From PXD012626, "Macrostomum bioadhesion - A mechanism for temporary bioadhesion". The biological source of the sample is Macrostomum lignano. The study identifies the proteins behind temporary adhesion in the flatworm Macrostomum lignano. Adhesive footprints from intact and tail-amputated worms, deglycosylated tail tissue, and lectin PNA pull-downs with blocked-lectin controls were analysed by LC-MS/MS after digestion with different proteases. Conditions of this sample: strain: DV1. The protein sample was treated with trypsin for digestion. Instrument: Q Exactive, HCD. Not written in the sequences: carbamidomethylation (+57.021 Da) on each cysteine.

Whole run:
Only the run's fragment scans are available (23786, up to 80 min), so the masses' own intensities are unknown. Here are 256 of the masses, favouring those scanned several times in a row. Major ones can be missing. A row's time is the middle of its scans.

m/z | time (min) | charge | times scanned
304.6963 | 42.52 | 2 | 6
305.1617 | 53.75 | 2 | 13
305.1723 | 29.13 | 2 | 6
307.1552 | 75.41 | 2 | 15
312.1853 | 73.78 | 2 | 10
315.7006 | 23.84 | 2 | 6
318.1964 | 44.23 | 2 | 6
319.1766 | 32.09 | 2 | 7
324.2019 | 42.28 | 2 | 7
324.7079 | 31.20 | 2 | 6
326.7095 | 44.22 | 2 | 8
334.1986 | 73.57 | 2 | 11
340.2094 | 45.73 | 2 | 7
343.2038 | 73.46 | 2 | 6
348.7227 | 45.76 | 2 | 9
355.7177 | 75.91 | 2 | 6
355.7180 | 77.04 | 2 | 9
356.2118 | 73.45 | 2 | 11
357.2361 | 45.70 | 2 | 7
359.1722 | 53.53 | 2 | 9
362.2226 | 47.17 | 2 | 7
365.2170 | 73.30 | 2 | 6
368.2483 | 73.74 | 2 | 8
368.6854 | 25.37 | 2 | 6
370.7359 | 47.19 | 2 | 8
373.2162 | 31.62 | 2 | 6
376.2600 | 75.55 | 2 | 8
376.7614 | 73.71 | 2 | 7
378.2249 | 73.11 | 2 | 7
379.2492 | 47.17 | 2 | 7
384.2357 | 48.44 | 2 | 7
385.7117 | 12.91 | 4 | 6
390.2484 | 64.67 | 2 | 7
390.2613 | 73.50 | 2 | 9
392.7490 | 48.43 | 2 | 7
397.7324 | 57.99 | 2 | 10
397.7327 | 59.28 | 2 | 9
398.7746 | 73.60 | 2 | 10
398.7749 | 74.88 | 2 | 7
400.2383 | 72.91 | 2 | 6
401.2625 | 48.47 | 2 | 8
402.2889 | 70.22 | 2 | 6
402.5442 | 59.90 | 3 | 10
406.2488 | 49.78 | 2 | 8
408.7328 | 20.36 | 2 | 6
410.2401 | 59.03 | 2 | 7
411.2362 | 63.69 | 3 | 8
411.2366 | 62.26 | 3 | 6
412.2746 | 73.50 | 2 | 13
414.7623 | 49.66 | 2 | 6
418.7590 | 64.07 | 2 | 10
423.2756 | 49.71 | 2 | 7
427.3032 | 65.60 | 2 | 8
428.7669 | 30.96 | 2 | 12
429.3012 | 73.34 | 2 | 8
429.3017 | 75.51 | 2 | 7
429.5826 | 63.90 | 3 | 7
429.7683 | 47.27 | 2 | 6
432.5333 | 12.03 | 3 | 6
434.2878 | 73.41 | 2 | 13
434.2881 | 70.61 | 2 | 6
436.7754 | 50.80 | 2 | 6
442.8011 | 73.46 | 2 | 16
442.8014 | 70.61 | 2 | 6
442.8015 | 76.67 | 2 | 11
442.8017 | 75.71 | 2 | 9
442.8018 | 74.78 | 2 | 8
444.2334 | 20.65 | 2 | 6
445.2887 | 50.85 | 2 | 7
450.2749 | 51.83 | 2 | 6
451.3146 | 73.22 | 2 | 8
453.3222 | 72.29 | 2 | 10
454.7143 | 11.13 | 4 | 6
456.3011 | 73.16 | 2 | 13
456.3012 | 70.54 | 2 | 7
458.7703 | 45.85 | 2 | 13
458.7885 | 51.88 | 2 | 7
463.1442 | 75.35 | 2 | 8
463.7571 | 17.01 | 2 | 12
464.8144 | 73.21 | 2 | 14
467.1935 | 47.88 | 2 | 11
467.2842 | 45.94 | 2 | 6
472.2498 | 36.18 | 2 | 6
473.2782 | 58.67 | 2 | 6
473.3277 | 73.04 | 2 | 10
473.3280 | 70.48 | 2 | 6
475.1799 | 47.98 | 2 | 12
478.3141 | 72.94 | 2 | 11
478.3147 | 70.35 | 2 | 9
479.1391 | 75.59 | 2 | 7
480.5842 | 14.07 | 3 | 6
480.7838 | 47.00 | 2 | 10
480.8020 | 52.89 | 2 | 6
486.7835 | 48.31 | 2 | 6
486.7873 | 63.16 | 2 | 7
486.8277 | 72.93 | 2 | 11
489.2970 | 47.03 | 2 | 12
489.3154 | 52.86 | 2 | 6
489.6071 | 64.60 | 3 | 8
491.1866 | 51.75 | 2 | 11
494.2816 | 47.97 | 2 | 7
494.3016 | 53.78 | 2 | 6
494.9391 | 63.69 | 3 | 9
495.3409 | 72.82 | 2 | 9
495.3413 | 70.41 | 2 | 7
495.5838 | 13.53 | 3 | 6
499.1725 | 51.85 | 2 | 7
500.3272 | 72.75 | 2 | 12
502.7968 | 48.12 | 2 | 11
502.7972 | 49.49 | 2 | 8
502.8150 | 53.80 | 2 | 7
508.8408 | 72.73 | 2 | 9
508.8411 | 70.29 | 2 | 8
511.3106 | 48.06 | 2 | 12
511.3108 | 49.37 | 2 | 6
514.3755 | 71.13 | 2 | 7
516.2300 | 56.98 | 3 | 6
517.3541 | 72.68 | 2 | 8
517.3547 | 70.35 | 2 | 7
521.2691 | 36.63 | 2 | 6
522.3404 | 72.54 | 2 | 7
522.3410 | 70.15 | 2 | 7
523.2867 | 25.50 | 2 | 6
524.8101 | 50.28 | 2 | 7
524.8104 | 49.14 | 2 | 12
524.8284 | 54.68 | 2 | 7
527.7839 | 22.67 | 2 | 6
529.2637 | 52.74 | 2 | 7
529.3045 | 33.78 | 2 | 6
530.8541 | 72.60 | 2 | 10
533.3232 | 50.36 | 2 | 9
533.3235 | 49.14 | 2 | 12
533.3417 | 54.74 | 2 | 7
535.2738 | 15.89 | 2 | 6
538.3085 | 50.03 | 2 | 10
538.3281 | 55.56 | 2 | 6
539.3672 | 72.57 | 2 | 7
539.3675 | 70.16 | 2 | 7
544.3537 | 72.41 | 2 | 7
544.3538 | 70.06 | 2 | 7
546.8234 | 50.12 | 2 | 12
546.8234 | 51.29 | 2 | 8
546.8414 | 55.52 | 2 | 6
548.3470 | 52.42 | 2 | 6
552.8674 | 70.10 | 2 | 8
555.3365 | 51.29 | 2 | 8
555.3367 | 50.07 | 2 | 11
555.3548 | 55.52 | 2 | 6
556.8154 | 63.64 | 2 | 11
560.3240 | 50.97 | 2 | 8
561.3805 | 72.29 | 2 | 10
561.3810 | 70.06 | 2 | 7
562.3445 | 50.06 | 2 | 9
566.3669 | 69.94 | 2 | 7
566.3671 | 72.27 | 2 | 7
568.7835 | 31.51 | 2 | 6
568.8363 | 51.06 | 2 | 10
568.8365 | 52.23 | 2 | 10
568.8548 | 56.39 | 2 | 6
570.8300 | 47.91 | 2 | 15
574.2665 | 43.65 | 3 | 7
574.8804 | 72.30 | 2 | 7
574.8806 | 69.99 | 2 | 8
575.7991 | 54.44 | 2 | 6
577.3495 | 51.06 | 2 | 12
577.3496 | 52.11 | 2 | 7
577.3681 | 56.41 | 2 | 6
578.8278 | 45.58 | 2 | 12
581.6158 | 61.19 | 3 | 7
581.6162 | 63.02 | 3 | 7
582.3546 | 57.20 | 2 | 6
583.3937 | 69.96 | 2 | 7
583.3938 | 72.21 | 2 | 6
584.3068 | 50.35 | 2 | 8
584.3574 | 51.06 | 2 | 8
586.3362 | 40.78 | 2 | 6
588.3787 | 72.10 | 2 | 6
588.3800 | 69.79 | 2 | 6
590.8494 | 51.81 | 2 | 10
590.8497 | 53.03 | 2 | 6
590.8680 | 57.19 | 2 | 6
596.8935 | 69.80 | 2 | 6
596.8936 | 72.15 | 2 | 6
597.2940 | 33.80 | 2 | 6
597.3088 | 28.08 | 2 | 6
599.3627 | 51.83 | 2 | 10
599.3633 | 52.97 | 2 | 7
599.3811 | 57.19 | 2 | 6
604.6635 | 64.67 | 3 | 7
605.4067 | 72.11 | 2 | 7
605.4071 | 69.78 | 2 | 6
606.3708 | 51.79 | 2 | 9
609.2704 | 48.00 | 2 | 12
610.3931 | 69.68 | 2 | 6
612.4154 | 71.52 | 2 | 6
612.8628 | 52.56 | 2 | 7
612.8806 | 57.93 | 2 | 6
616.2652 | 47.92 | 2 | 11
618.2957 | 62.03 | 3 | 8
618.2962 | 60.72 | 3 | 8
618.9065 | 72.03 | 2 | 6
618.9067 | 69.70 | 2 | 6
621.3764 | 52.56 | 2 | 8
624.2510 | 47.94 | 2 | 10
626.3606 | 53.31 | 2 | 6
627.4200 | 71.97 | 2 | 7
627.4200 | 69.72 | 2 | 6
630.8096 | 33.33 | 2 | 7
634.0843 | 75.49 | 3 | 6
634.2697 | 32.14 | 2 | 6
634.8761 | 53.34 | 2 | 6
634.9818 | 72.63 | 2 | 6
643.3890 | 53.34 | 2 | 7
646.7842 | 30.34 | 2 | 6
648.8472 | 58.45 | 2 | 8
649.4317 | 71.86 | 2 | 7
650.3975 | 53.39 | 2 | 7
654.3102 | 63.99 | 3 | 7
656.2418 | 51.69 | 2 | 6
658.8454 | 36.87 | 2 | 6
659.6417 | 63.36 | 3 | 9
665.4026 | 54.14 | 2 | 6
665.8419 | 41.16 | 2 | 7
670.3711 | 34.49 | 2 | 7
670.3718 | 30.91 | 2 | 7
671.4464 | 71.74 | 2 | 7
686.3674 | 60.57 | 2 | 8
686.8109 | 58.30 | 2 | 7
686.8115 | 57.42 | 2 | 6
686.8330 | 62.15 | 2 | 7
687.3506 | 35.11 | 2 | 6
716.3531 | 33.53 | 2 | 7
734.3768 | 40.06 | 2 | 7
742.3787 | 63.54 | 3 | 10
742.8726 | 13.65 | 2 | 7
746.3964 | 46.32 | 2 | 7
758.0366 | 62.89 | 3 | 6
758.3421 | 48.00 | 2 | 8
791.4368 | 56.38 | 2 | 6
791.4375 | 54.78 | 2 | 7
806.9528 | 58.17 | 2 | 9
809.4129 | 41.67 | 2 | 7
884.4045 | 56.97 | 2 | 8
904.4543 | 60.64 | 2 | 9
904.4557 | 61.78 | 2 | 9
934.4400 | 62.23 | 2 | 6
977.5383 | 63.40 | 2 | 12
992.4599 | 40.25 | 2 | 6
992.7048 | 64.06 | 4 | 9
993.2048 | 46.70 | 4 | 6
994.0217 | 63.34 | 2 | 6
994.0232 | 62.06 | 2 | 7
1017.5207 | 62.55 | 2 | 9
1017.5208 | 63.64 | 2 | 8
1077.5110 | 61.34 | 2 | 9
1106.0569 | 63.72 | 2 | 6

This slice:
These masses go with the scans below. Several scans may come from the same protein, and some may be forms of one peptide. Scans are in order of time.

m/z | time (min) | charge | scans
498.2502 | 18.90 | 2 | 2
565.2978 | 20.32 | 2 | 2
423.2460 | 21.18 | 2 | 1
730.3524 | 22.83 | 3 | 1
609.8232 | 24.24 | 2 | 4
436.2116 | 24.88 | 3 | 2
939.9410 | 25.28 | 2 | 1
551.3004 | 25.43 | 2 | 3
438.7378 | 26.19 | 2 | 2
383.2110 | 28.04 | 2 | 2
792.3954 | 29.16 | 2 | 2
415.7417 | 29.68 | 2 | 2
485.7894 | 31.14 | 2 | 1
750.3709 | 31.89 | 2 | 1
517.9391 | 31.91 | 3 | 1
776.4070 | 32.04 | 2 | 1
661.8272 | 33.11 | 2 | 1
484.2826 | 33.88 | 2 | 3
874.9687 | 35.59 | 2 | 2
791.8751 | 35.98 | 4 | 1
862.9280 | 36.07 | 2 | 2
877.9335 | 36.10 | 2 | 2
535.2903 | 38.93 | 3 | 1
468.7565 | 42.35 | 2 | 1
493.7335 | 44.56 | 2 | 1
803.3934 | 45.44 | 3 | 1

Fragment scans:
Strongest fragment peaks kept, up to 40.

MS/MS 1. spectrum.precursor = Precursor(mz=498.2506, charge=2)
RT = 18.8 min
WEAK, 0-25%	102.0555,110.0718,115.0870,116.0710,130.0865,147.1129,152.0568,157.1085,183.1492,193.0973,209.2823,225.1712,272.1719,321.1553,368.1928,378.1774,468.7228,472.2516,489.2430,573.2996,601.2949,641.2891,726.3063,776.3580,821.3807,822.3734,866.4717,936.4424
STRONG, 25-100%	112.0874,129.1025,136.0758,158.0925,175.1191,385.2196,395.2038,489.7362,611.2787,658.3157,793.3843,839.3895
What each peak is: 102.0555: imm(E) | 112.0874: imm(R-17) | 136.0758: imm(Y) | 157.1085: y1-18 | 158.0925: y1-17 | 175.1191: y1 | 321.1553: y2-17 | 368.1928: b3-17 | 378.1774: y3-17 | 385.2196: b3 | 395.2038: y3 | 472.2516: b4 | 489.2430: p-18^2+ | 489.7362: p-17^2+ | 573.2996: a5 | 601.2949: b5 | 611.2787: y5 | 641.2891: b6-17 | 658.3157: b6 | 726.3063: y6 | 793.3843: a7 | 821.3807: b7 | 839.3895: y7
Possible identities:
1) RLDSEGYR, 99%

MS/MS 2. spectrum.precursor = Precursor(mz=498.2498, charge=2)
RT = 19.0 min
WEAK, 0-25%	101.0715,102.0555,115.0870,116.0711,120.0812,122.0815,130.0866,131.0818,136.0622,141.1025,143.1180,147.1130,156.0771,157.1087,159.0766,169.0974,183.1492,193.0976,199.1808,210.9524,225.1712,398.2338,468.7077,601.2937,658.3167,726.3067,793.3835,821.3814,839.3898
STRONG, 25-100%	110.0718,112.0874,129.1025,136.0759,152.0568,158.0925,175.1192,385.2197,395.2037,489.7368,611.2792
The same precursor as scan 1 and at about the same time. Recurring here: scan 1's b5, b6, b7, y1, y3, y5, y6 and y7.
What each peak is: 102.0555: imm(E) | 112.0874: imm(R-17) | 136.0759: imm(Y) | 157.1087: y1-18 | 158.0925: y1-17 | 175.1192: y1 | 385.2197: b3 | 395.2037: y3 | 489.7368: p-17^2+ | 601.2937: b5 | 611.2792: y5 | 658.3167: b6 | 726.3067: y6 | 793.3835: a7 | 821.3814: b7 | 839.3898: y7
Possible identities:
1) RLDSEGYR, 99%

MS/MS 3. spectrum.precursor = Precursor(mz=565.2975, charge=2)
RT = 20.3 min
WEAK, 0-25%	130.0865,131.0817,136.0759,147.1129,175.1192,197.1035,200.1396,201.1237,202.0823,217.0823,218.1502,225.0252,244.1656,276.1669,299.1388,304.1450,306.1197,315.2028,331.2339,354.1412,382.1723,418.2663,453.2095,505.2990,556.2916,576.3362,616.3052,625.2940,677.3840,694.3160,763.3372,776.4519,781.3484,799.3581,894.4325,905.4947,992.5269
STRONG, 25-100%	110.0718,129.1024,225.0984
What each peak is: 110.0718: imm(H) | 129.1024: y1-18 | 130.0865: y1-17 | 147.1129: y1 | 197.1035: a2 | 200.1396: y2-18 | 201.1237: y2-17 | 217.0823: int. SE | 218.1502: y2 | 225.0984: b2 | 304.1450: b6-18^2+ | 331.2339: y3 | 354.1412: b3 | 418.2663: y4 | 453.2095: b4 | 505.2990: y5 | 556.2916: p-18^2+ | 576.3362: y6 | 625.2940: b6 | 677.3840: y7 | 694.3160: b7-18 | 776.4519: y8 | 781.3484: b8-18 | 799.3581: b8 | 894.4325: b9-18 | 905.4947: y9 | 992.5269: y10
Possible identities:
1) HSEVTASSLAK, 99%

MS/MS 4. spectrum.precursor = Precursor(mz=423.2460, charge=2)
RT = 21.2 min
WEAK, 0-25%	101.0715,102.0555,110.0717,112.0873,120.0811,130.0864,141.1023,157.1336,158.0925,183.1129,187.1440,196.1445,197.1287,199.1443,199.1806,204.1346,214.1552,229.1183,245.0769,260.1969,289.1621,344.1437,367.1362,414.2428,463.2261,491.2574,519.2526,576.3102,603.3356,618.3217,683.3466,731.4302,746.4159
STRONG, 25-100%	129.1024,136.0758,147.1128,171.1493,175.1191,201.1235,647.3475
What each peak is: 112.0873: imm(R-17) | 158.0925: y1-17 | 171.1493: a2 | 175.1191: y1 | 199.1443: b2 | 414.2428: p-18^2+ | 463.2261: y4 | 576.3102: y5 | 647.3475: y6 | 746.4159: y7
Possible identities:
1) VVALSNSR, 99%

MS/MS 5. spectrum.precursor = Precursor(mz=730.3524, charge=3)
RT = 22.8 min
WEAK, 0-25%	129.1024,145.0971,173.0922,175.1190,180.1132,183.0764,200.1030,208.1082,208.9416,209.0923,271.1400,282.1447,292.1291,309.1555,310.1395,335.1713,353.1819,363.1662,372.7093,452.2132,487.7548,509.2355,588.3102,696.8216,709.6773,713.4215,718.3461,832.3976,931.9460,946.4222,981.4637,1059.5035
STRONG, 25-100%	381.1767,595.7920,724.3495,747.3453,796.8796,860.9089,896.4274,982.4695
What each peak is: 145.0971: int. TA-28 | 173.0922: int. TA | 175.1190: y1 | 200.1030: int. AAG | 208.1082: b2-18 | 209.0923: b2-17 | 271.1400: int. AAGA | 309.1555: b3-18 | 310.1395: b3-17 | 372.7093: y7^2+ | 381.1767: b4-17 | 452.2132: b5-17 | 487.7548: y9^2+ | 509.2355: b6-17 | 588.3102: y6 | 595.7920: y11^2+ | 696.8216: y13^2+ | 724.3495: p-18^3+ | 747.3453: y14^2+ | 796.8796: y15^2+ | 832.3976: y16^2+ | 860.9089: y17^2+ | 896.4274: y18^2+ | 931.9460: y19^2+ | 981.4637: b11-18 | 982.4695: y20^2+
Possible identities:
1) QPTAAGAVTSDSETERPAASSR, 99%

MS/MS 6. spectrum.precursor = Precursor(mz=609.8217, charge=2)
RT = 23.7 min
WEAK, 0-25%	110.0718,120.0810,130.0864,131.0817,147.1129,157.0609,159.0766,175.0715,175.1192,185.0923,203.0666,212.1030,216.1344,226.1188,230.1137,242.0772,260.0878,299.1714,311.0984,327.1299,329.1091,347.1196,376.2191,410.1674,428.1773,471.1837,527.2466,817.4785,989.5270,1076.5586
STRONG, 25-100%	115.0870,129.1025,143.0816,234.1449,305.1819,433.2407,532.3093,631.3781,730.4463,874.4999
What each peak is: 115.0870: a2 | 129.1025: y1-18 | 130.0864: y1-17 | 131.0817: int. AS-28 | 143.0816: b2 | 147.1129: y1 | 159.0766: int. AS | 175.0715: int. SD-28 | 203.0666: int. SD | 212.1030: b3-18 | 216.1344: y2-18 | 230.1137: b3 | 234.1449: y2 | 242.0772: int. SDG-18 | 260.0878: int. SDG | 299.1714: int. VGAA | 305.1819: y3 | 327.1299: b4-18 | 347.1196: int. SDGS | 376.2191: y4 | 433.2407: y5 | 471.1837: b6-18 | 532.3093: y6 | 631.3781: y7 | 730.4463: y8 | 817.4785: y9 | 874.4999: y10 | 989.5270: y11 | 1076.5586: y12
Possible identities:
1) AASDGSVVVGAASK, 99%

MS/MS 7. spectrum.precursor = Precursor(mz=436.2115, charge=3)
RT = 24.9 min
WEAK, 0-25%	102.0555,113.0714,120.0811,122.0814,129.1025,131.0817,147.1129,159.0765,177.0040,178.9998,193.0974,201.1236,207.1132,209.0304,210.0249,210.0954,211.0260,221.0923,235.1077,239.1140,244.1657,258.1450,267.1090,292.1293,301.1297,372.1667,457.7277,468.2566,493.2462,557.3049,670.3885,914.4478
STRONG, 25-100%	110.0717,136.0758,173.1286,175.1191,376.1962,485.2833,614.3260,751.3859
What each peak is: 102.0555: imm(E) | 110.0717: imm(H) | 131.0817: a2 | 136.0758: imm(Y) | 159.0765: b2 | 175.1191: y1 | 193.0974: int. GY-28 | 207.1132: int. YA-28 | 221.0923: int. GY | 235.1077: int. YA | 239.1140: int. HE-28 | 267.1090: int. HE | 292.1293: int. GYA | 301.1297: int. YH | 372.1667: int. AYH | 376.1962: y6^2+ | 457.7277: y7^2+ | 468.2566: y4-17 | 485.2833: y4 | 493.2462: y8^2+ | 614.3260: y5 | 751.3859: y6 | 914.4478: y7
Possible identities:
1) TGYAYHEPNVR, 99%

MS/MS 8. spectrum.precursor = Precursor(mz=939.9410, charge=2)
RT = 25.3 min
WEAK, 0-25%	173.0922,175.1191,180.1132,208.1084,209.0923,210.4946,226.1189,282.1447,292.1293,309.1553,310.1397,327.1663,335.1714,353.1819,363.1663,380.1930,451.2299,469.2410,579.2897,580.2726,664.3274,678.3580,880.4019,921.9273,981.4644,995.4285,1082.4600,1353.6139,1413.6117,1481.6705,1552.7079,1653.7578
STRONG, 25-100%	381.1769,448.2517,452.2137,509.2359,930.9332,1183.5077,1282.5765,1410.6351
What each peak is: 173.0922: int. TA | 175.1191: y1 | 208.1084: b2-18 | 209.0923: b2-17 | 226.1189: b2 | 309.1553: b3-18 | 310.1397: b3-17 | 327.1663: b3 | 380.1930: b4-18 | 381.1769: b4-17 | 448.2517: y4 | 451.2299: b5-18 | 452.2137: b5-17 | 469.2410: b5 | 509.2359: b6-17 | 579.2897: b7-18 | 580.2726: b7-17 | 664.3274: y6 | 678.3580: b8-18 | 880.4019: y8 | 930.9332: p-18^2+ | 981.4644: b11-18 | 995.4285: y9 | 1082.4600: y10 | 1183.5077: y11 | 1282.5765: y12 | 1353.6139: y13 | 1410.6351: y14 | 1413.6117: b15-18 | 1481.6705: y15 | 1552.7079: y16 | 1653.7578: y17
Possible identities:
1) QPTAAGAVTSDSETDSSVR, 99%

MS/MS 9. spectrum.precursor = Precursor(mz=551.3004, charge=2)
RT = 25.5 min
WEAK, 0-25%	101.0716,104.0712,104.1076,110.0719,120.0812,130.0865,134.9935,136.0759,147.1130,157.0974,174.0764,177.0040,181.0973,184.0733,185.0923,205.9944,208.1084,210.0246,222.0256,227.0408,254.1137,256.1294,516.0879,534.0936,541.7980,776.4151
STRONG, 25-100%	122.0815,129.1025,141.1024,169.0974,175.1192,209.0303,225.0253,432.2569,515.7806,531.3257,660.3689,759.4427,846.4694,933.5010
What each peak is: 129.1025: int. VG-28 | 141.1024: a2 | 157.0974: int. VG | 169.0974: b2 | 175.1192: y1 | 185.0923: int. PS | 256.1294: b3 | 432.2569: y4 | 515.7806: y10^2+ | 531.3257: y5 | 660.3689: y6 | 759.4427: y7 | 846.4694: y8 | 933.5010: y9
Possible identities:
1) APSSVEVGTVR, 99%

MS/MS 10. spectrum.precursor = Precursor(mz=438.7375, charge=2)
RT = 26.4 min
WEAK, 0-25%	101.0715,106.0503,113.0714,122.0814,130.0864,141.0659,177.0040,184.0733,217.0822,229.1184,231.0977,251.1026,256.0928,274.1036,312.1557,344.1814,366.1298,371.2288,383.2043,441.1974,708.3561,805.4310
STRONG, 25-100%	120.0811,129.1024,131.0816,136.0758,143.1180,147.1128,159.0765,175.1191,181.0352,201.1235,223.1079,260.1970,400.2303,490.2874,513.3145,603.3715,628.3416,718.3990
What each peak is: 129.1024: y1-18 | 130.0864: y1-17 | 131.0816: a2 | 141.0659: b2-18 | 147.1128: y1 | 159.0765: b2 | 256.0928: b3-18 | 260.1970: y2 | 274.1036: b3 | 344.1814: int. ITE | 371.2288: y3-18 | 490.2874: y4 | 603.3715: y5 | 718.3990: y6 | 805.4310: y7
Possible identities:
1) ASDITELK, 98%
Probably mixed in: SYDLPQR (2+), giving 175.1191: y1 | 251.1026: b2 | 366.1298: b3 | 400.2303: y3 | 513.3145: y4 | 628.3416: y5

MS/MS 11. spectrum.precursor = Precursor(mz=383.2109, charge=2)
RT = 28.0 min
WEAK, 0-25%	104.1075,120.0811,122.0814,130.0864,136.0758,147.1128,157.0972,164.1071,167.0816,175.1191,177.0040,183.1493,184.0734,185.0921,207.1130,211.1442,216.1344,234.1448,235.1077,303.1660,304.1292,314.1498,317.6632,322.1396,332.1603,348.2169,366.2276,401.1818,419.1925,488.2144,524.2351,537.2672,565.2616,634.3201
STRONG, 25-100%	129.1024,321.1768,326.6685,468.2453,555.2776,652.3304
What each peak is: 120.0811: imm(F) | 129.1024: y1-18 | 130.0864: y1-17 | 147.1128: y1 | 157.0972: int. PS-28 | 167.0816: int. PS-18 | 183.1493: a2 | 185.0921: int. PS | 207.1130: int. SF-28 | 211.1442: b2 | 216.1344: y2-18 | 234.1448: y2 | 235.1077: int. SF | 303.1660: y3-18 | 304.1292: int. SFS-18 | 314.1498: int. PSF-18 | 317.6632: y6-18^2+ | 321.1768: y3 | 322.1396: int. SFS | 326.6685: y6^2+ | 332.1603: int. PSF | 419.1925: int. PSFS | 468.2453: y4 | 537.2672: y5-18 | 555.2776: y5 | 634.3201: y6-18 | 652.3304: y6
Possible identities:
1) IPSFSSK, 99%

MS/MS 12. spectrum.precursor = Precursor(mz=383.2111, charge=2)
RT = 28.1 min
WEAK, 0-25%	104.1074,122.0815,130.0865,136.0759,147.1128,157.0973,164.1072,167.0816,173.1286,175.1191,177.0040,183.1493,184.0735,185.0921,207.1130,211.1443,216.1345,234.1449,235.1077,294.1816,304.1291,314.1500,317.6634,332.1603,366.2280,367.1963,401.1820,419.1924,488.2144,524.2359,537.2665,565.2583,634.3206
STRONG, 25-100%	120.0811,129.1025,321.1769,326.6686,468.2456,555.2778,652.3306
Same precursor as scan 11 and at about the same time. Shared peaks include that scan's b2, y1, y2, y3, y4, y5, y6 and y6^2+.
What each peak is: 120.0811: imm(F) | 129.1025: y1-18 | 130.0865: y1-17 | 147.1128: y1 | 157.0973: int. PS-28 | 167.0816: int. PS-18 | 183.1493: a2 | 185.0921: int. PS | 207.1130: int. SF-28 | 211.1443: b2 | 216.1345: y2-18 | 234.1449: y2 | 235.1077: int. SF | 314.1500: int. PSF-18 | 317.6634: y6-18^2+ | 321.1769: y3 | 326.6686: y6^2+ | 332.1603: int. PSF | 419.1924: int. PSFS | 468.2456: y4 | 537.2665: y5-18 | 555.2778: y5 | 634.3206: y6-18 | 652.3306: y6
Possible identities:
1) IPSFSSK, 95%

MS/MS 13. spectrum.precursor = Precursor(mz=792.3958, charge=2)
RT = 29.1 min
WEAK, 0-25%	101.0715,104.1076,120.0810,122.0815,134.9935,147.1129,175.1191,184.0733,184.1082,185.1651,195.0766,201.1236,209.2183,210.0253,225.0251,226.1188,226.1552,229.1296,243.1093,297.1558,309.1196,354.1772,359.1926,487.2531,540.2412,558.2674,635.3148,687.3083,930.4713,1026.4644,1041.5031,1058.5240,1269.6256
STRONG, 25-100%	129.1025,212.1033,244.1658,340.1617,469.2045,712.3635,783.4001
What each peak is: 101.0715: imm(Q) | 120.0810: imm(F) | 129.1025: y1-18 | 147.1129: y1 | 184.1082: int. NP-28 | 201.1236: b2 | 212.1033: int. NP | 226.1188: int. PQ | 226.1552: y2-18 | 243.1093: int. NQ | 244.1658: y2 | 297.1558: b3-18 | 340.1617: int. PNQ | 354.1772: int. APQG | 359.1926: y3 | 469.2045: int. PQGAD | 487.2531: y5 | 558.2674: int. PNQFA | 635.3148: y12^2+ | 712.3635: y7 | 783.4001: y8 | 930.4713: y9 | 1041.5031: y10-17 | 1058.5240: y10 | 1269.6256: y12
Possible identities:
1) ISNPNQFAPQGADPK, 99%

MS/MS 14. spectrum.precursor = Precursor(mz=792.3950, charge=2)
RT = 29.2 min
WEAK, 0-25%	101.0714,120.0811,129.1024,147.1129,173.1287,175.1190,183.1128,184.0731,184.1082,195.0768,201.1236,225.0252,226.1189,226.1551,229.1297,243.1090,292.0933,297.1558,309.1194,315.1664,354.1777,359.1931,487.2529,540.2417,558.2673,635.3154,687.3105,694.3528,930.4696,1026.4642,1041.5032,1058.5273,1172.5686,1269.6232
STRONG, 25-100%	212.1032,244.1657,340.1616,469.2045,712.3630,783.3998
The same precursor as scan 13 and at about the same time. Shared peaks include scan 13's y3, y5, y7, y8, y9, y10, y12 and y12^2+.
What each peak is: 101.0714: imm(Q) | 120.0811: imm(F) | 129.1024: y1-18 | 147.1129: y1 | 173.1287: a2 | 183.1128: b2-18 | 184.1082: int. NP-28 | 201.1236: b2 | 212.1032: int. NP | 226.1189: int. PQ | 226.1551: y2-18 | 243.1090: int. NQ | 244.1657: y2 | 297.1558: b3-18 | 315.1664: b3 | 340.1616: int. PNQ | 354.1777: int. APQG | 359.1931: y3 | 469.2045: int. PQGAD | 487.2529: y5 | 558.2673: int. PNQFA | 635.3154: y12^2+ | 694.3528: y7-18 | 712.3630: y7 | 783.3998: y8 | 930.4696: y9 | 1041.5032: y10-17 | 1058.5273: y10 | 1172.5686: y11 | 1269.6232: y12
Possible identities:
1) ISNPNQFAPQGADPK, 99%

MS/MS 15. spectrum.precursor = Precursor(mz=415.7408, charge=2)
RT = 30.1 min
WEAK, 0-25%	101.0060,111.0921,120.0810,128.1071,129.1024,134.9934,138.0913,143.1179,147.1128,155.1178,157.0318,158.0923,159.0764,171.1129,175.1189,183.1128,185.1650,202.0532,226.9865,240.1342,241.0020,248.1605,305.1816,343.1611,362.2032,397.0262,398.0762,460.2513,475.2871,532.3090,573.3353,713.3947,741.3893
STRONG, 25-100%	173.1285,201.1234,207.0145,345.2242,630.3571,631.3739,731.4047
What each peak is: 143.1179: int. GL-28 | 158.0923: y1-17 | 159.0764: int. TG | 171.1129: int. GL | 173.1285: a2 | 175.1189: y1 | 183.1128: b2-18 | 201.1234: b2 | 240.1342: b3-18 | 343.1611: int. GLDG | 345.2242: y3 | 460.2513: y4 | 573.3353: y5 | 630.3571: y6 | 713.3947: y7-18 | 731.4047: y7
Possible identities:
1) VTGLDGIR, 75%
2) VTGLDGLR, 25%
The I/L forms fit the peaks equally well.
Probably mixed in: SLVGLGGTK (2+), giving 147.1128: y1 | 248.1605: y2 | 305.1816: y3 | 362.2032: y4 | 475.2871: y5 | 532.3090: y6 | 631.3739: y7

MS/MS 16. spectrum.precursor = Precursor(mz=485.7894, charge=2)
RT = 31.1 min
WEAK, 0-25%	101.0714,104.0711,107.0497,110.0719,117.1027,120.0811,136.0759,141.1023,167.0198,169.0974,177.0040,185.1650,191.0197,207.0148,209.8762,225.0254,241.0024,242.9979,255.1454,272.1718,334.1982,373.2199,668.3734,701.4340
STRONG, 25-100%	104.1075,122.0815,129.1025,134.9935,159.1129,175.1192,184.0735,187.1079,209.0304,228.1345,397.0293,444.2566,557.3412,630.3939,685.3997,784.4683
What each peak is: 101.0714: imm(Q) | 159.1129: a2 | 169.0974: b2-18 | 175.1192: y1 | 187.1079: b2 | 228.1345: int. VQ | 255.1454: y2-17 | 272.1718: y2 | 334.1982: y6-18^2+ | 373.2199: y3 | 444.2566: y4 | 557.3412: y5 | 668.3734: y6-17 | 685.3997: y6 | 784.4683: y7
Possible identities:
1) SVVQLATPR, 99%

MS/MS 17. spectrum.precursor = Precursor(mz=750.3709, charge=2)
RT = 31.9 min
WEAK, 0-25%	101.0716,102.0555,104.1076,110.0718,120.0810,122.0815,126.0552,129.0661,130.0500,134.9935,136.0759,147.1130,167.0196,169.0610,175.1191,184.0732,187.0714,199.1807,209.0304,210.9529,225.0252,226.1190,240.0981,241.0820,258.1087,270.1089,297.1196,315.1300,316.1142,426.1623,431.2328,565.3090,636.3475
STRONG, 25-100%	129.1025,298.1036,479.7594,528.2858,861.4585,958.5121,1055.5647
What each peak is: 101.0716: imm(Q) | 102.0555: a1 | 120.0810: imm(F) | 129.0661: int. AG | 169.0610: b2-18 | 175.1191: y1 | 187.0714: b2 | 226.1190: int. QP | 240.0981: int. EQ-18 | 258.1087: int. EQ | 297.1196: int. GEQ-18 | 298.1036: b3-18 | 315.1300: int. GEQ | 316.1142: b3 | 426.1623: b4-18 | 431.2328: y8^2+ | 479.7594: y9^2+ | 528.2858: y10^2+ | 565.3090: y5 | 636.3475: y6 | 861.4585: y8 | 958.5121: y9 | 1055.5647: y10
Possible identities:
1) EGEQPPPQAGSVFR at M+1, 99%

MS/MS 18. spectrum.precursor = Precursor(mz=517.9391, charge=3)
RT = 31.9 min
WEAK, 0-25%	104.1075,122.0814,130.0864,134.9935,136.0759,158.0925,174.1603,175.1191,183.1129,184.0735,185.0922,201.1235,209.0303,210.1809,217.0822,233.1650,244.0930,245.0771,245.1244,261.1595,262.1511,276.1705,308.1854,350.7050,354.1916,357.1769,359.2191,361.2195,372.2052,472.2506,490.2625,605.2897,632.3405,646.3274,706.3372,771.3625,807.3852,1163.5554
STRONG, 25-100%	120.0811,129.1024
What each peak is: 120.0811: imm(F) | 158.0925: y1-17 | 175.1191: y1 | 217.0822: int. TD | 233.1650: a2 | 244.0930: int. DQ | 245.0771: int. DE | 245.1244: y2-17 | 261.1595: b2 | 262.1511: y2 | 276.1705: int. FK | 357.1769: int. DQL | 361.2195: y3 | 472.2506: y4-18 | 490.2625: y4 | 605.2897: y5 | 632.3405: b5 | 646.3274: y11^2+ | 706.3372: y6 | 807.3852: y7 | 1163.5554: y10
Possible identities:
1) LFKDQLTTDEVSR, 99%

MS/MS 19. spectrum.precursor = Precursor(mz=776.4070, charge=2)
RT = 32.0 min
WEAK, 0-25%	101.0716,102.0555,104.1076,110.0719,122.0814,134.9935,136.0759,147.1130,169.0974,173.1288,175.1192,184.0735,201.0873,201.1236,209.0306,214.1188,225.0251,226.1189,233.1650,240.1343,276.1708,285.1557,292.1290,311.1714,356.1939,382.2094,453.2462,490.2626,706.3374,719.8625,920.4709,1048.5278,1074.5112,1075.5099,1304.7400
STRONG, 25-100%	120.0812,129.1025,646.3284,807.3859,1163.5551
The same neutral mass as scan 18, at another charge and at about the same time. Shared peaks include scan 18's y1, y4, y6, y7, y10 and y11^2+.
What each peak is: 101.0716: imm(Q) | 102.0555: imm(E) | 120.0812: imm(F) | 175.1192: y1 | 233.1650: a2 | 490.2626: y4 | 646.3284: y11^2+ | 706.3374: y6 | 719.8625: y12^2+ | 807.3859: y7 | 920.4709: y8 | 1048.5278: y9 | 1163.5551: y10
Possible identities:
1) LFKDQLTTDEVSR, 99%
Probably mixed in: AAAAAAAPAAAAAAPAAAAAAPAAAAKPR (3+), giving 214.1188: b3 | 285.1557: b4 | 356.1939: b5 | 1304.7400: y15

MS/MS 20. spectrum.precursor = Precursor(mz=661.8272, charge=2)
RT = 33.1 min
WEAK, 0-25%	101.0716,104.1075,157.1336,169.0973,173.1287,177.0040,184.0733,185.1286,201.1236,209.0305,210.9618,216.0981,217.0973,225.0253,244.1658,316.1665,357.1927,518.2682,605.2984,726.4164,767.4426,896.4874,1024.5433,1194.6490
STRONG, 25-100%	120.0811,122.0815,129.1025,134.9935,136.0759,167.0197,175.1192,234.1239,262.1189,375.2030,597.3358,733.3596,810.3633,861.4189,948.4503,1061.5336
What each peak is: 101.0716: imm(Q) | 120.0811: imm(F) | 173.1287: int. LS-28 | 175.1192: y1 | 201.1236: int. LS | 216.0981: int. SQ | 234.1239: a2 | 262.1189: b2 | 357.1927: b3-18 | 375.2030: b3 | 518.2682: y6 | 605.2984: y7 | 733.3596: y9 | 861.4189: y10 | 948.4503: y11 | 1061.5336: y12
Possible identities:
1) NFLSQAGSSAAGGR, 99%

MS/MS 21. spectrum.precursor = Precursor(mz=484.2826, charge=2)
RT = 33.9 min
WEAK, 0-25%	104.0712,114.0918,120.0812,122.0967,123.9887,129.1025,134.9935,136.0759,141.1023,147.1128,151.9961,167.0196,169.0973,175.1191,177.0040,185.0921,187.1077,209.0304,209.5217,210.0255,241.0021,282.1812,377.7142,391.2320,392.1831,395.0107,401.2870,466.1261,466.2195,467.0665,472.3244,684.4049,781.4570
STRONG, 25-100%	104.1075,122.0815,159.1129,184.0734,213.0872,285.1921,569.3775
What each peak is: 159.1129: a2 | 169.0973: b2-18 | 175.1191: y1 | 185.0921: int. PD-28 | 187.1077: b2 | 213.0872: int. PD | 282.1812: int. PAI | 285.1921: y5^2+ | 391.2320: y7^2+ | 401.2870: y3 | 472.3244: y4 | 569.3775: y5 | 684.4049: y6 | 781.4570: y7
Possible identities:
1) SVPDPAIIR, 99%

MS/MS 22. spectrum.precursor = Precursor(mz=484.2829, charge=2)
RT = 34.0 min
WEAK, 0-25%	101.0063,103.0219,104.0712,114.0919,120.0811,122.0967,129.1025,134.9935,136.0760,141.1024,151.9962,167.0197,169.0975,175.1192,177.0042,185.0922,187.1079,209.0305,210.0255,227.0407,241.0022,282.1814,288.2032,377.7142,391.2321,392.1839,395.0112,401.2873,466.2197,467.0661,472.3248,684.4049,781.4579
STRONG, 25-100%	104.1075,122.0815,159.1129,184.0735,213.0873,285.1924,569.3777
Same precursor as scan 21 and at about the same time. Recurring here: that scan's y1, y3, y4, y5, y5^2+, y6, y7 and y7^2+.
What each peak is: 159.1129: a2 | 169.0975: b2-18 | 175.1192: y1 | 185.0922: int. PD-28 | 187.1079: b2 | 213.0873: int. PD | 282.1814: int. PAI | 285.1924: y5^2+ | 288.2032: y2 | 391.2321: y7^2+ | 401.2873: y3 | 472.3248: y4 | 569.3777: y5 | 684.4049: y6 | 781.4579: y7
Possible identities:
1) SVPDPAIIR, 99%

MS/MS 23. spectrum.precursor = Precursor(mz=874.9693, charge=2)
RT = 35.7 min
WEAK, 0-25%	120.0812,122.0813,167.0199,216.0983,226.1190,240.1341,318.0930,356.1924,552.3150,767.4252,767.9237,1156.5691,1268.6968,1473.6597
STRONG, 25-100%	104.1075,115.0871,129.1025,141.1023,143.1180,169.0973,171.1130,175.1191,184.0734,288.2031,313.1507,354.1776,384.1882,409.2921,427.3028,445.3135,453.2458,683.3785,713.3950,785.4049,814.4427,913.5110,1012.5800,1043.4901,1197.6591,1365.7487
What each peak is: 141.1023: int. AP-28 | 169.0973: int. AP | 175.1191: y1 | 216.0983: b3 | 226.1190: int. GAP | 240.1341: int. APA | 288.2031: y2 | 313.1507: b4 | 354.1776: int. PAGQ | 356.1924: a5 | 384.1882: b5 | 453.2458: int. PAGQV | 552.3150: int. PAGQVV | 683.3785: y13^2+ | 713.3950: y6 | 767.4252: y15^2+ | 767.9237: y15^2+ M+1 | 814.4427: y7 | 913.5110: y8 | 1012.5800: y9 | 1197.6591: y11 | 1268.6968: y12 | 1365.7487: y13
Possible identities:
1) SGAPAPAGQVVTPVNDIR, 99%

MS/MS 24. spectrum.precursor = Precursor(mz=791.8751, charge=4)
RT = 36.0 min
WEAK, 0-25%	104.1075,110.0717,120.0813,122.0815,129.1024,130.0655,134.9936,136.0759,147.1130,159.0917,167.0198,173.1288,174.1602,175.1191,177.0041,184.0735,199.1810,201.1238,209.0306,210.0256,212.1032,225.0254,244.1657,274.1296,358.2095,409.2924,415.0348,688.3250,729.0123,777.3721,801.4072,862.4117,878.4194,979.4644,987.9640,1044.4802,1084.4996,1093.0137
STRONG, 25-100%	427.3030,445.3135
What each peak is: 110.0717: imm(H) | 129.1024: y1-18 | 136.0759: imm(Y) | 147.1130: y1 | 159.0917: imm(W) | 244.1657: y2 | 274.1296: b3-18 | 358.2095: y3 | 688.3250: y6 | 729.0123: y18^3+ | 777.3721: b7 | 801.4072: y7 | 862.4117: y14^2+ | 878.4194: b8 | 979.4644: b9 | 1044.4802: y17^2+ | 1084.4996: y18-17^2+ | 1093.0137: y18^2+
Possible identities:
1) GPHGEWLTTPNSYHREEIEEINTDNPK at M+1, 90%

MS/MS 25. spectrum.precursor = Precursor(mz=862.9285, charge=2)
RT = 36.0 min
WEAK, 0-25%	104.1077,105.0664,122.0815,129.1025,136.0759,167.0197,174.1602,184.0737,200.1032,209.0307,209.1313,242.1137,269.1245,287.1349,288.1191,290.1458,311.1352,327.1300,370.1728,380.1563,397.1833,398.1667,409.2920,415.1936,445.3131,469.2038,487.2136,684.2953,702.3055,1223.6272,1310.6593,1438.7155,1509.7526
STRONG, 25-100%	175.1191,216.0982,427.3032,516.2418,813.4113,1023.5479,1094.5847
What each peak is: 175.1191: y1 | 200.1032: int. QA | 216.0982: b2 | 269.1245: b3-18 | 287.1349: b3 | 288.1191: int. ASE | 290.1458: y2 | 327.1300: b4-17 | 397.1833: b5-18 | 398.1667: b5-17 | 415.1936: b5 | 516.2418: y4 | 684.2953: b8-18 | 702.3055: b8 | 813.4113: y7 | 1023.5479: y9 | 1094.5847: y10 | 1223.6272: y11 | 1310.6593: y12 | 1438.7155: y14 | 1509.7526: y15
Possible identities:
1) SQAGASEAPLPSIPEDR, 99%

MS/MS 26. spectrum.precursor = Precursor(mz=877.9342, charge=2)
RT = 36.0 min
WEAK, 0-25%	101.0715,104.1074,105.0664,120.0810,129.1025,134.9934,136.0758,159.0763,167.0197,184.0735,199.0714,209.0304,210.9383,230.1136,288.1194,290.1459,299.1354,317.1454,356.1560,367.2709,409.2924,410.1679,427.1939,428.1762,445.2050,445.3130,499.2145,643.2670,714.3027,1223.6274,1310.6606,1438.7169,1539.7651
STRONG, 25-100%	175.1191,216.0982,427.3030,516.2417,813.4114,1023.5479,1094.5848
What each peak is: 101.0715: imm(Q) | 159.0763: int. TG | 175.1191: y1 | 199.0714: b2-17 | 216.0982: b2 | 230.1136: int. QT | 288.1194: int. ASE | 290.1459: y2 | 299.1354: b3-18 | 317.1454: b3 | 356.1560: b4-18 | 427.1939: b5-18 | 428.1762: b5-17 | 445.2050: b5 | 499.2145: y4-17 | 516.2417: y4 | 643.2670: b7-18 | 714.3027: b8-18 | 813.4114: y7 | 1023.5479: y9 | 1094.5848: y10 | 1223.6274: y11 | 1310.6606: y12 | 1438.7169: y14 | 1539.7651: y15
Possible identities:
1) SQTGASEAPLPSIPEDR, 99%

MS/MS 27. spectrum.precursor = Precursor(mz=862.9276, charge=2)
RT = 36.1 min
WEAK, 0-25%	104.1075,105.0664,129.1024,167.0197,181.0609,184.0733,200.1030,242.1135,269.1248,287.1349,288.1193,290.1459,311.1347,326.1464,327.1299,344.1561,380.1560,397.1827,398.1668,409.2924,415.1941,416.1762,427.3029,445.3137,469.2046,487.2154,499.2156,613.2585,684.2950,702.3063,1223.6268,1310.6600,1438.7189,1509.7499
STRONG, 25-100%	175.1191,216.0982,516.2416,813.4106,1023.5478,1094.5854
Same precursor as scan 25 and at about the same time. Recurring here: that scan's y4, y7, y9, y10, y11, y12, y14 and y15.
What each peak is: 175.1191: y1 | 200.1030: int. QA | 216.0982: b2 | 269.1248: b3-18 | 287.1349: b3 | 288.1193: int. ASE | 290.1459: y2 | 326.1464: b4-18 | 327.1299: b4-17 | 344.1561: b4 | 397.1827: b5-18 | 398.1668: b5-17 | 415.1941: b5 | 499.2156: y4-17 | 516.2416: y4 | 613.2585: b7-18 | 684.2950: b8-18 | 702.3063: b8 | 813.4106: y7 | 1023.5478: y9 | 1094.5854: y10 | 1223.6268: y11 | 1310.6600: y12 | 1438.7189: y14 | 1509.7499: y15
Possible identities:
1) SQAGASEAPLPSIPEDR, 99%

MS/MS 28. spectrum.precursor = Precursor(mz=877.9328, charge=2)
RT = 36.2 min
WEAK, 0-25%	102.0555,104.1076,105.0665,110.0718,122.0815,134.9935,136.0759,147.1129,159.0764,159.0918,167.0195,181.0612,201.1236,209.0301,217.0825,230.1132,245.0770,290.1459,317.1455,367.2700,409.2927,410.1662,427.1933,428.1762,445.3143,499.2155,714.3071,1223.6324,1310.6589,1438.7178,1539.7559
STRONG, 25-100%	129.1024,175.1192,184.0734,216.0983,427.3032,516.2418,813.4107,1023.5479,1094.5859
Same precursor as scan 26 and at about the same time. The peaks in common include scan 26's y4, y7, y9, y10, y11, y12, y14 and y15.
What each peak is: 102.0555: imm(E) | 159.0764: int. TG | 175.1192: y1 | 201.1236: int. SI | 216.0983: b2 | 217.0825: int. SE | 230.1132: int. QT | 245.0770: int. ED | 290.1459: y2 | 317.1455: b3 | 427.1933: b5-18 | 428.1762: b5-17 | 499.2155: y4-17 | 516.2418: y4 | 714.3071: b8-18 | 813.4107: y7 | 1023.5479: y9 | 1094.5859: y10 | 1223.6324: y11 | 1310.6589: y12 | 1438.7178: y14 | 1539.7559: y15
Possible identities:
1) SQTGASEAPLPSIPEDR, 99%

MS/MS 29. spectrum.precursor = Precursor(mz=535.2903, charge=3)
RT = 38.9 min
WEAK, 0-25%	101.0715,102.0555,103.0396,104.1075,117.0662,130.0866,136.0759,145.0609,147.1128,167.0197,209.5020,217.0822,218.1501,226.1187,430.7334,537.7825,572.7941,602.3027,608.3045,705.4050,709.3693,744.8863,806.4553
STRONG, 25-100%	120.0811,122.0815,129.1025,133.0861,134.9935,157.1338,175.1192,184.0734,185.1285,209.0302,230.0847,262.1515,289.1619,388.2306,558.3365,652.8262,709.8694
What each peak is: 101.0715: a1 | 102.0555: imm(E) | 120.0811: imm(F) | 175.1192: y1 | 289.1619: y3 | 388.2306: y4 | 558.3365: y6 | 705.4050: y7 | 806.4553: y8
Possible identities:
1) QNALNKETFGLVGGR, 90%

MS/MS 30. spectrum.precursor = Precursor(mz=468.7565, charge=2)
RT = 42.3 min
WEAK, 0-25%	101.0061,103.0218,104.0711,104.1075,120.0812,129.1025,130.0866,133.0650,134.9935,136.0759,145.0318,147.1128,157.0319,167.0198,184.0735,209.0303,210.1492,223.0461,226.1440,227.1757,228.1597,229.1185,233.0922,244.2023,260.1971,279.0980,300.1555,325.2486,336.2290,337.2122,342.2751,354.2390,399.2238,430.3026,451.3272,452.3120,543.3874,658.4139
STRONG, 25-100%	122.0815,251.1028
What each peak is: 129.1025: y1-18 | 130.0866: y1-17 | 136.0759: imm(Y) | 147.1128: y1 | 251.1028: a2 | 260.1971: y2 | 279.0980: b2 | 300.1555: int. DLA | 399.2238: int. DLAV | 430.3026: y4 | 543.3874: y5 | 658.4139: y6
Possible identities:
1) DYDLAVLK, 99%

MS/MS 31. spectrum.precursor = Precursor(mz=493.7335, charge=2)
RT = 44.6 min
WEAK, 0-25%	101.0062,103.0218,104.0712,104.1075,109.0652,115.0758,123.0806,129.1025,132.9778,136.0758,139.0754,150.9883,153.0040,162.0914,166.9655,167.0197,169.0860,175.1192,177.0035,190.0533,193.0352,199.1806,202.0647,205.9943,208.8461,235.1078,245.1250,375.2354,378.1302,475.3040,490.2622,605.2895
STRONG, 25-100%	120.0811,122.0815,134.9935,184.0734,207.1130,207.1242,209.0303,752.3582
What each peak is: 120.0811: imm(F) | 175.1192: y1 | 207.1130: a2 | 235.1078: b2 | 245.1250: y2-17 | 375.2354: y3 | 378.1302: int. FDD | 490.2622: y4 | 605.2895: y5 | 752.3582: y6
Possible identities:
1) SFFDDISR, 99%

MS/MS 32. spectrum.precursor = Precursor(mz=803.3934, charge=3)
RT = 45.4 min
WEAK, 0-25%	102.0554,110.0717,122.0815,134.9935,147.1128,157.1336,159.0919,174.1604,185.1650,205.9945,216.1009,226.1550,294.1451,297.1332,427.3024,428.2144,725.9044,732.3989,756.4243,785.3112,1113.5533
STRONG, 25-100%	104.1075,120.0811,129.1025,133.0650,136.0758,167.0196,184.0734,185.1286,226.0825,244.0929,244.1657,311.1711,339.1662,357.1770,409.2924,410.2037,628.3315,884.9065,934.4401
What each peak is: 102.0554: a1 | 120.0811: imm(F) | 129.1025: y1-18 | 136.0758: imm(Y) | 147.1128: y1 | 157.1336: int. IA-28 | 185.1286: int. IA | 216.1009: a2 | 226.0825: b2-18 | 226.1550: y2-18 | 244.0929: b2 | 244.1657: y2 | 339.1662: b3-18 | 357.1770: b3 | 410.2037: b4-18 | 428.2144: b4 | 628.3315: y6 | 756.4243: y7 | 884.9065: y15^2+ | 934.4401: y16^2+ | 1113.5533: y10
Possible identities:
1) ENIAIVFDETYNQDKPASEPK, 99%

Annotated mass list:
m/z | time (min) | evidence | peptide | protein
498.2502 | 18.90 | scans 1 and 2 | RLDSEGYR | Uncharacterized protein (A0A267H8C2)
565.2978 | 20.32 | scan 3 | HSEVTASSLAK | Uncharacterized protein (A0A267H8C2)
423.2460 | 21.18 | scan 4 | VVALSNSR | Uncharacterized protein (A0A267H8C2)
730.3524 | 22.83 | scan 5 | QPTAAGAVTSDSETERPAASSR | Uncharacterized protein (A0A267H8C2)
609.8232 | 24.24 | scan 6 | AASDGSVVVGAASK | Uncharacterized protein (A0A267H8C2)
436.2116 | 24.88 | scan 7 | TGYAYHEPNVR | Uncharacterized protein (A0A267H8C2)
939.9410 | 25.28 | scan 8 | QPTAAGAVTSDSETDSSVR | a variant or close relative of Uncharacterized protein (A0A267H8C2)
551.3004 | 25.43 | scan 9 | APSSVEVGTVR | Peptidase S1 domain-containing protein (A0A267FJZ0)
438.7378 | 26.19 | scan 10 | ASDITELK | Sm domain-containing protein (A0A267EZA0)
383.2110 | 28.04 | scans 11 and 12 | IPSFSSK | Uncharacterized protein (A0A267H8C2)
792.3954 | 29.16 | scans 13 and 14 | ISNPNQFAPQGADPK | Uncharacterized protein (A0A267H8C2)
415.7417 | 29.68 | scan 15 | VTGLDGIR (I or L uncertain) | SGL domain-containing protein (A0A1I8GB75)
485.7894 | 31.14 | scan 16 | SVVQLATPR | Uncharacterized protein (A0A267H8C2)
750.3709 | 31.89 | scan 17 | EGEQPPPQAGSVFR at M+1 | SGL domain-containing protein (A0A1I8GB75)
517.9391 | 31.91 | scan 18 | LFKDQLTTDEVSR | Uncharacterized protein (A0A267H8C2)
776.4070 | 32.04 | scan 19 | LFKDQLTTDEVSR | Uncharacterized protein (A0A267H8C2)
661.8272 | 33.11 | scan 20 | NFLSQAGSSAAGGR | Sm domain-containing protein (A0A267EZA0)
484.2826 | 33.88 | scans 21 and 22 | SVPDPAIIR | Sm domain-containing protein (A0A267EZA0)
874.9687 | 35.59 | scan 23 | SGAPAPAGQVVTPVNDIR | Uncharacterized protein (A0A267H8C2)
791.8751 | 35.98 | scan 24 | GPHGEWLTTPNSYHREEIEEINTDNPK at M+1 | Uncharacterized protein (A0A267H8C2)
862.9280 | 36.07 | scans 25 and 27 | SQAGASEAPLPSIPEDR | Uncharacterized protein (A0A267H8C2)
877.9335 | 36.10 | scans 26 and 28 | SQTGASEAPLPSIPEDR | a variant or close relative of Uncharacterized protein (A0A267H8C2)
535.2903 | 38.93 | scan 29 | QNALNKETFGLVGGR | Sm domain-containing protein (A0A267EZA0)
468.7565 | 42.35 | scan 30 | DYDLAVLK | Peptidase S1 domain-containing protein (A0A267FJZ0)
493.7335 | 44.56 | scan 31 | SFFDDISR | Sm domain-containing protein (A0A267EZA0)
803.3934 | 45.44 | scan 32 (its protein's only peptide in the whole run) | ENIAIVFDETYNQDKPASEPK | C2H2-type domain-containing protein (A0A267GWZ9) (rests on one peptide)

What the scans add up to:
- Scans 1, 2, 3, 4, 5, 6, 7, 8, 11, 12, 13, 14, 16, 18, 19, 23, 24, 25, 26, 27 and 28: 15 peptides of Uncharacterized protein (BOX15_Mlig022882g3, A0A267H8C2) or of its close relatives.
- Scans 9 and 30: 2 peptides of Peptidase S1 domain-containing protein (BOX15_Mlig007235g4, A0A267FJZ0). These scans cover residues 91-101 and 130-137 of its 254 residues.
- Scans 10, 20, 21, 22, 29 and 31: 5 peptides of Sm domain-containing protein (BOX15_Mlig003684g1, A0A267EZA0). These scans cover residues 71-78, 87-95, 125-138, 496-503 and 542-556 of its 577 residues.
- Scans 15 and 17: 2 peptides of SGL domain-containing protein (A0A1I8GB75). These scans cover residues 279-300 of its 911 residues.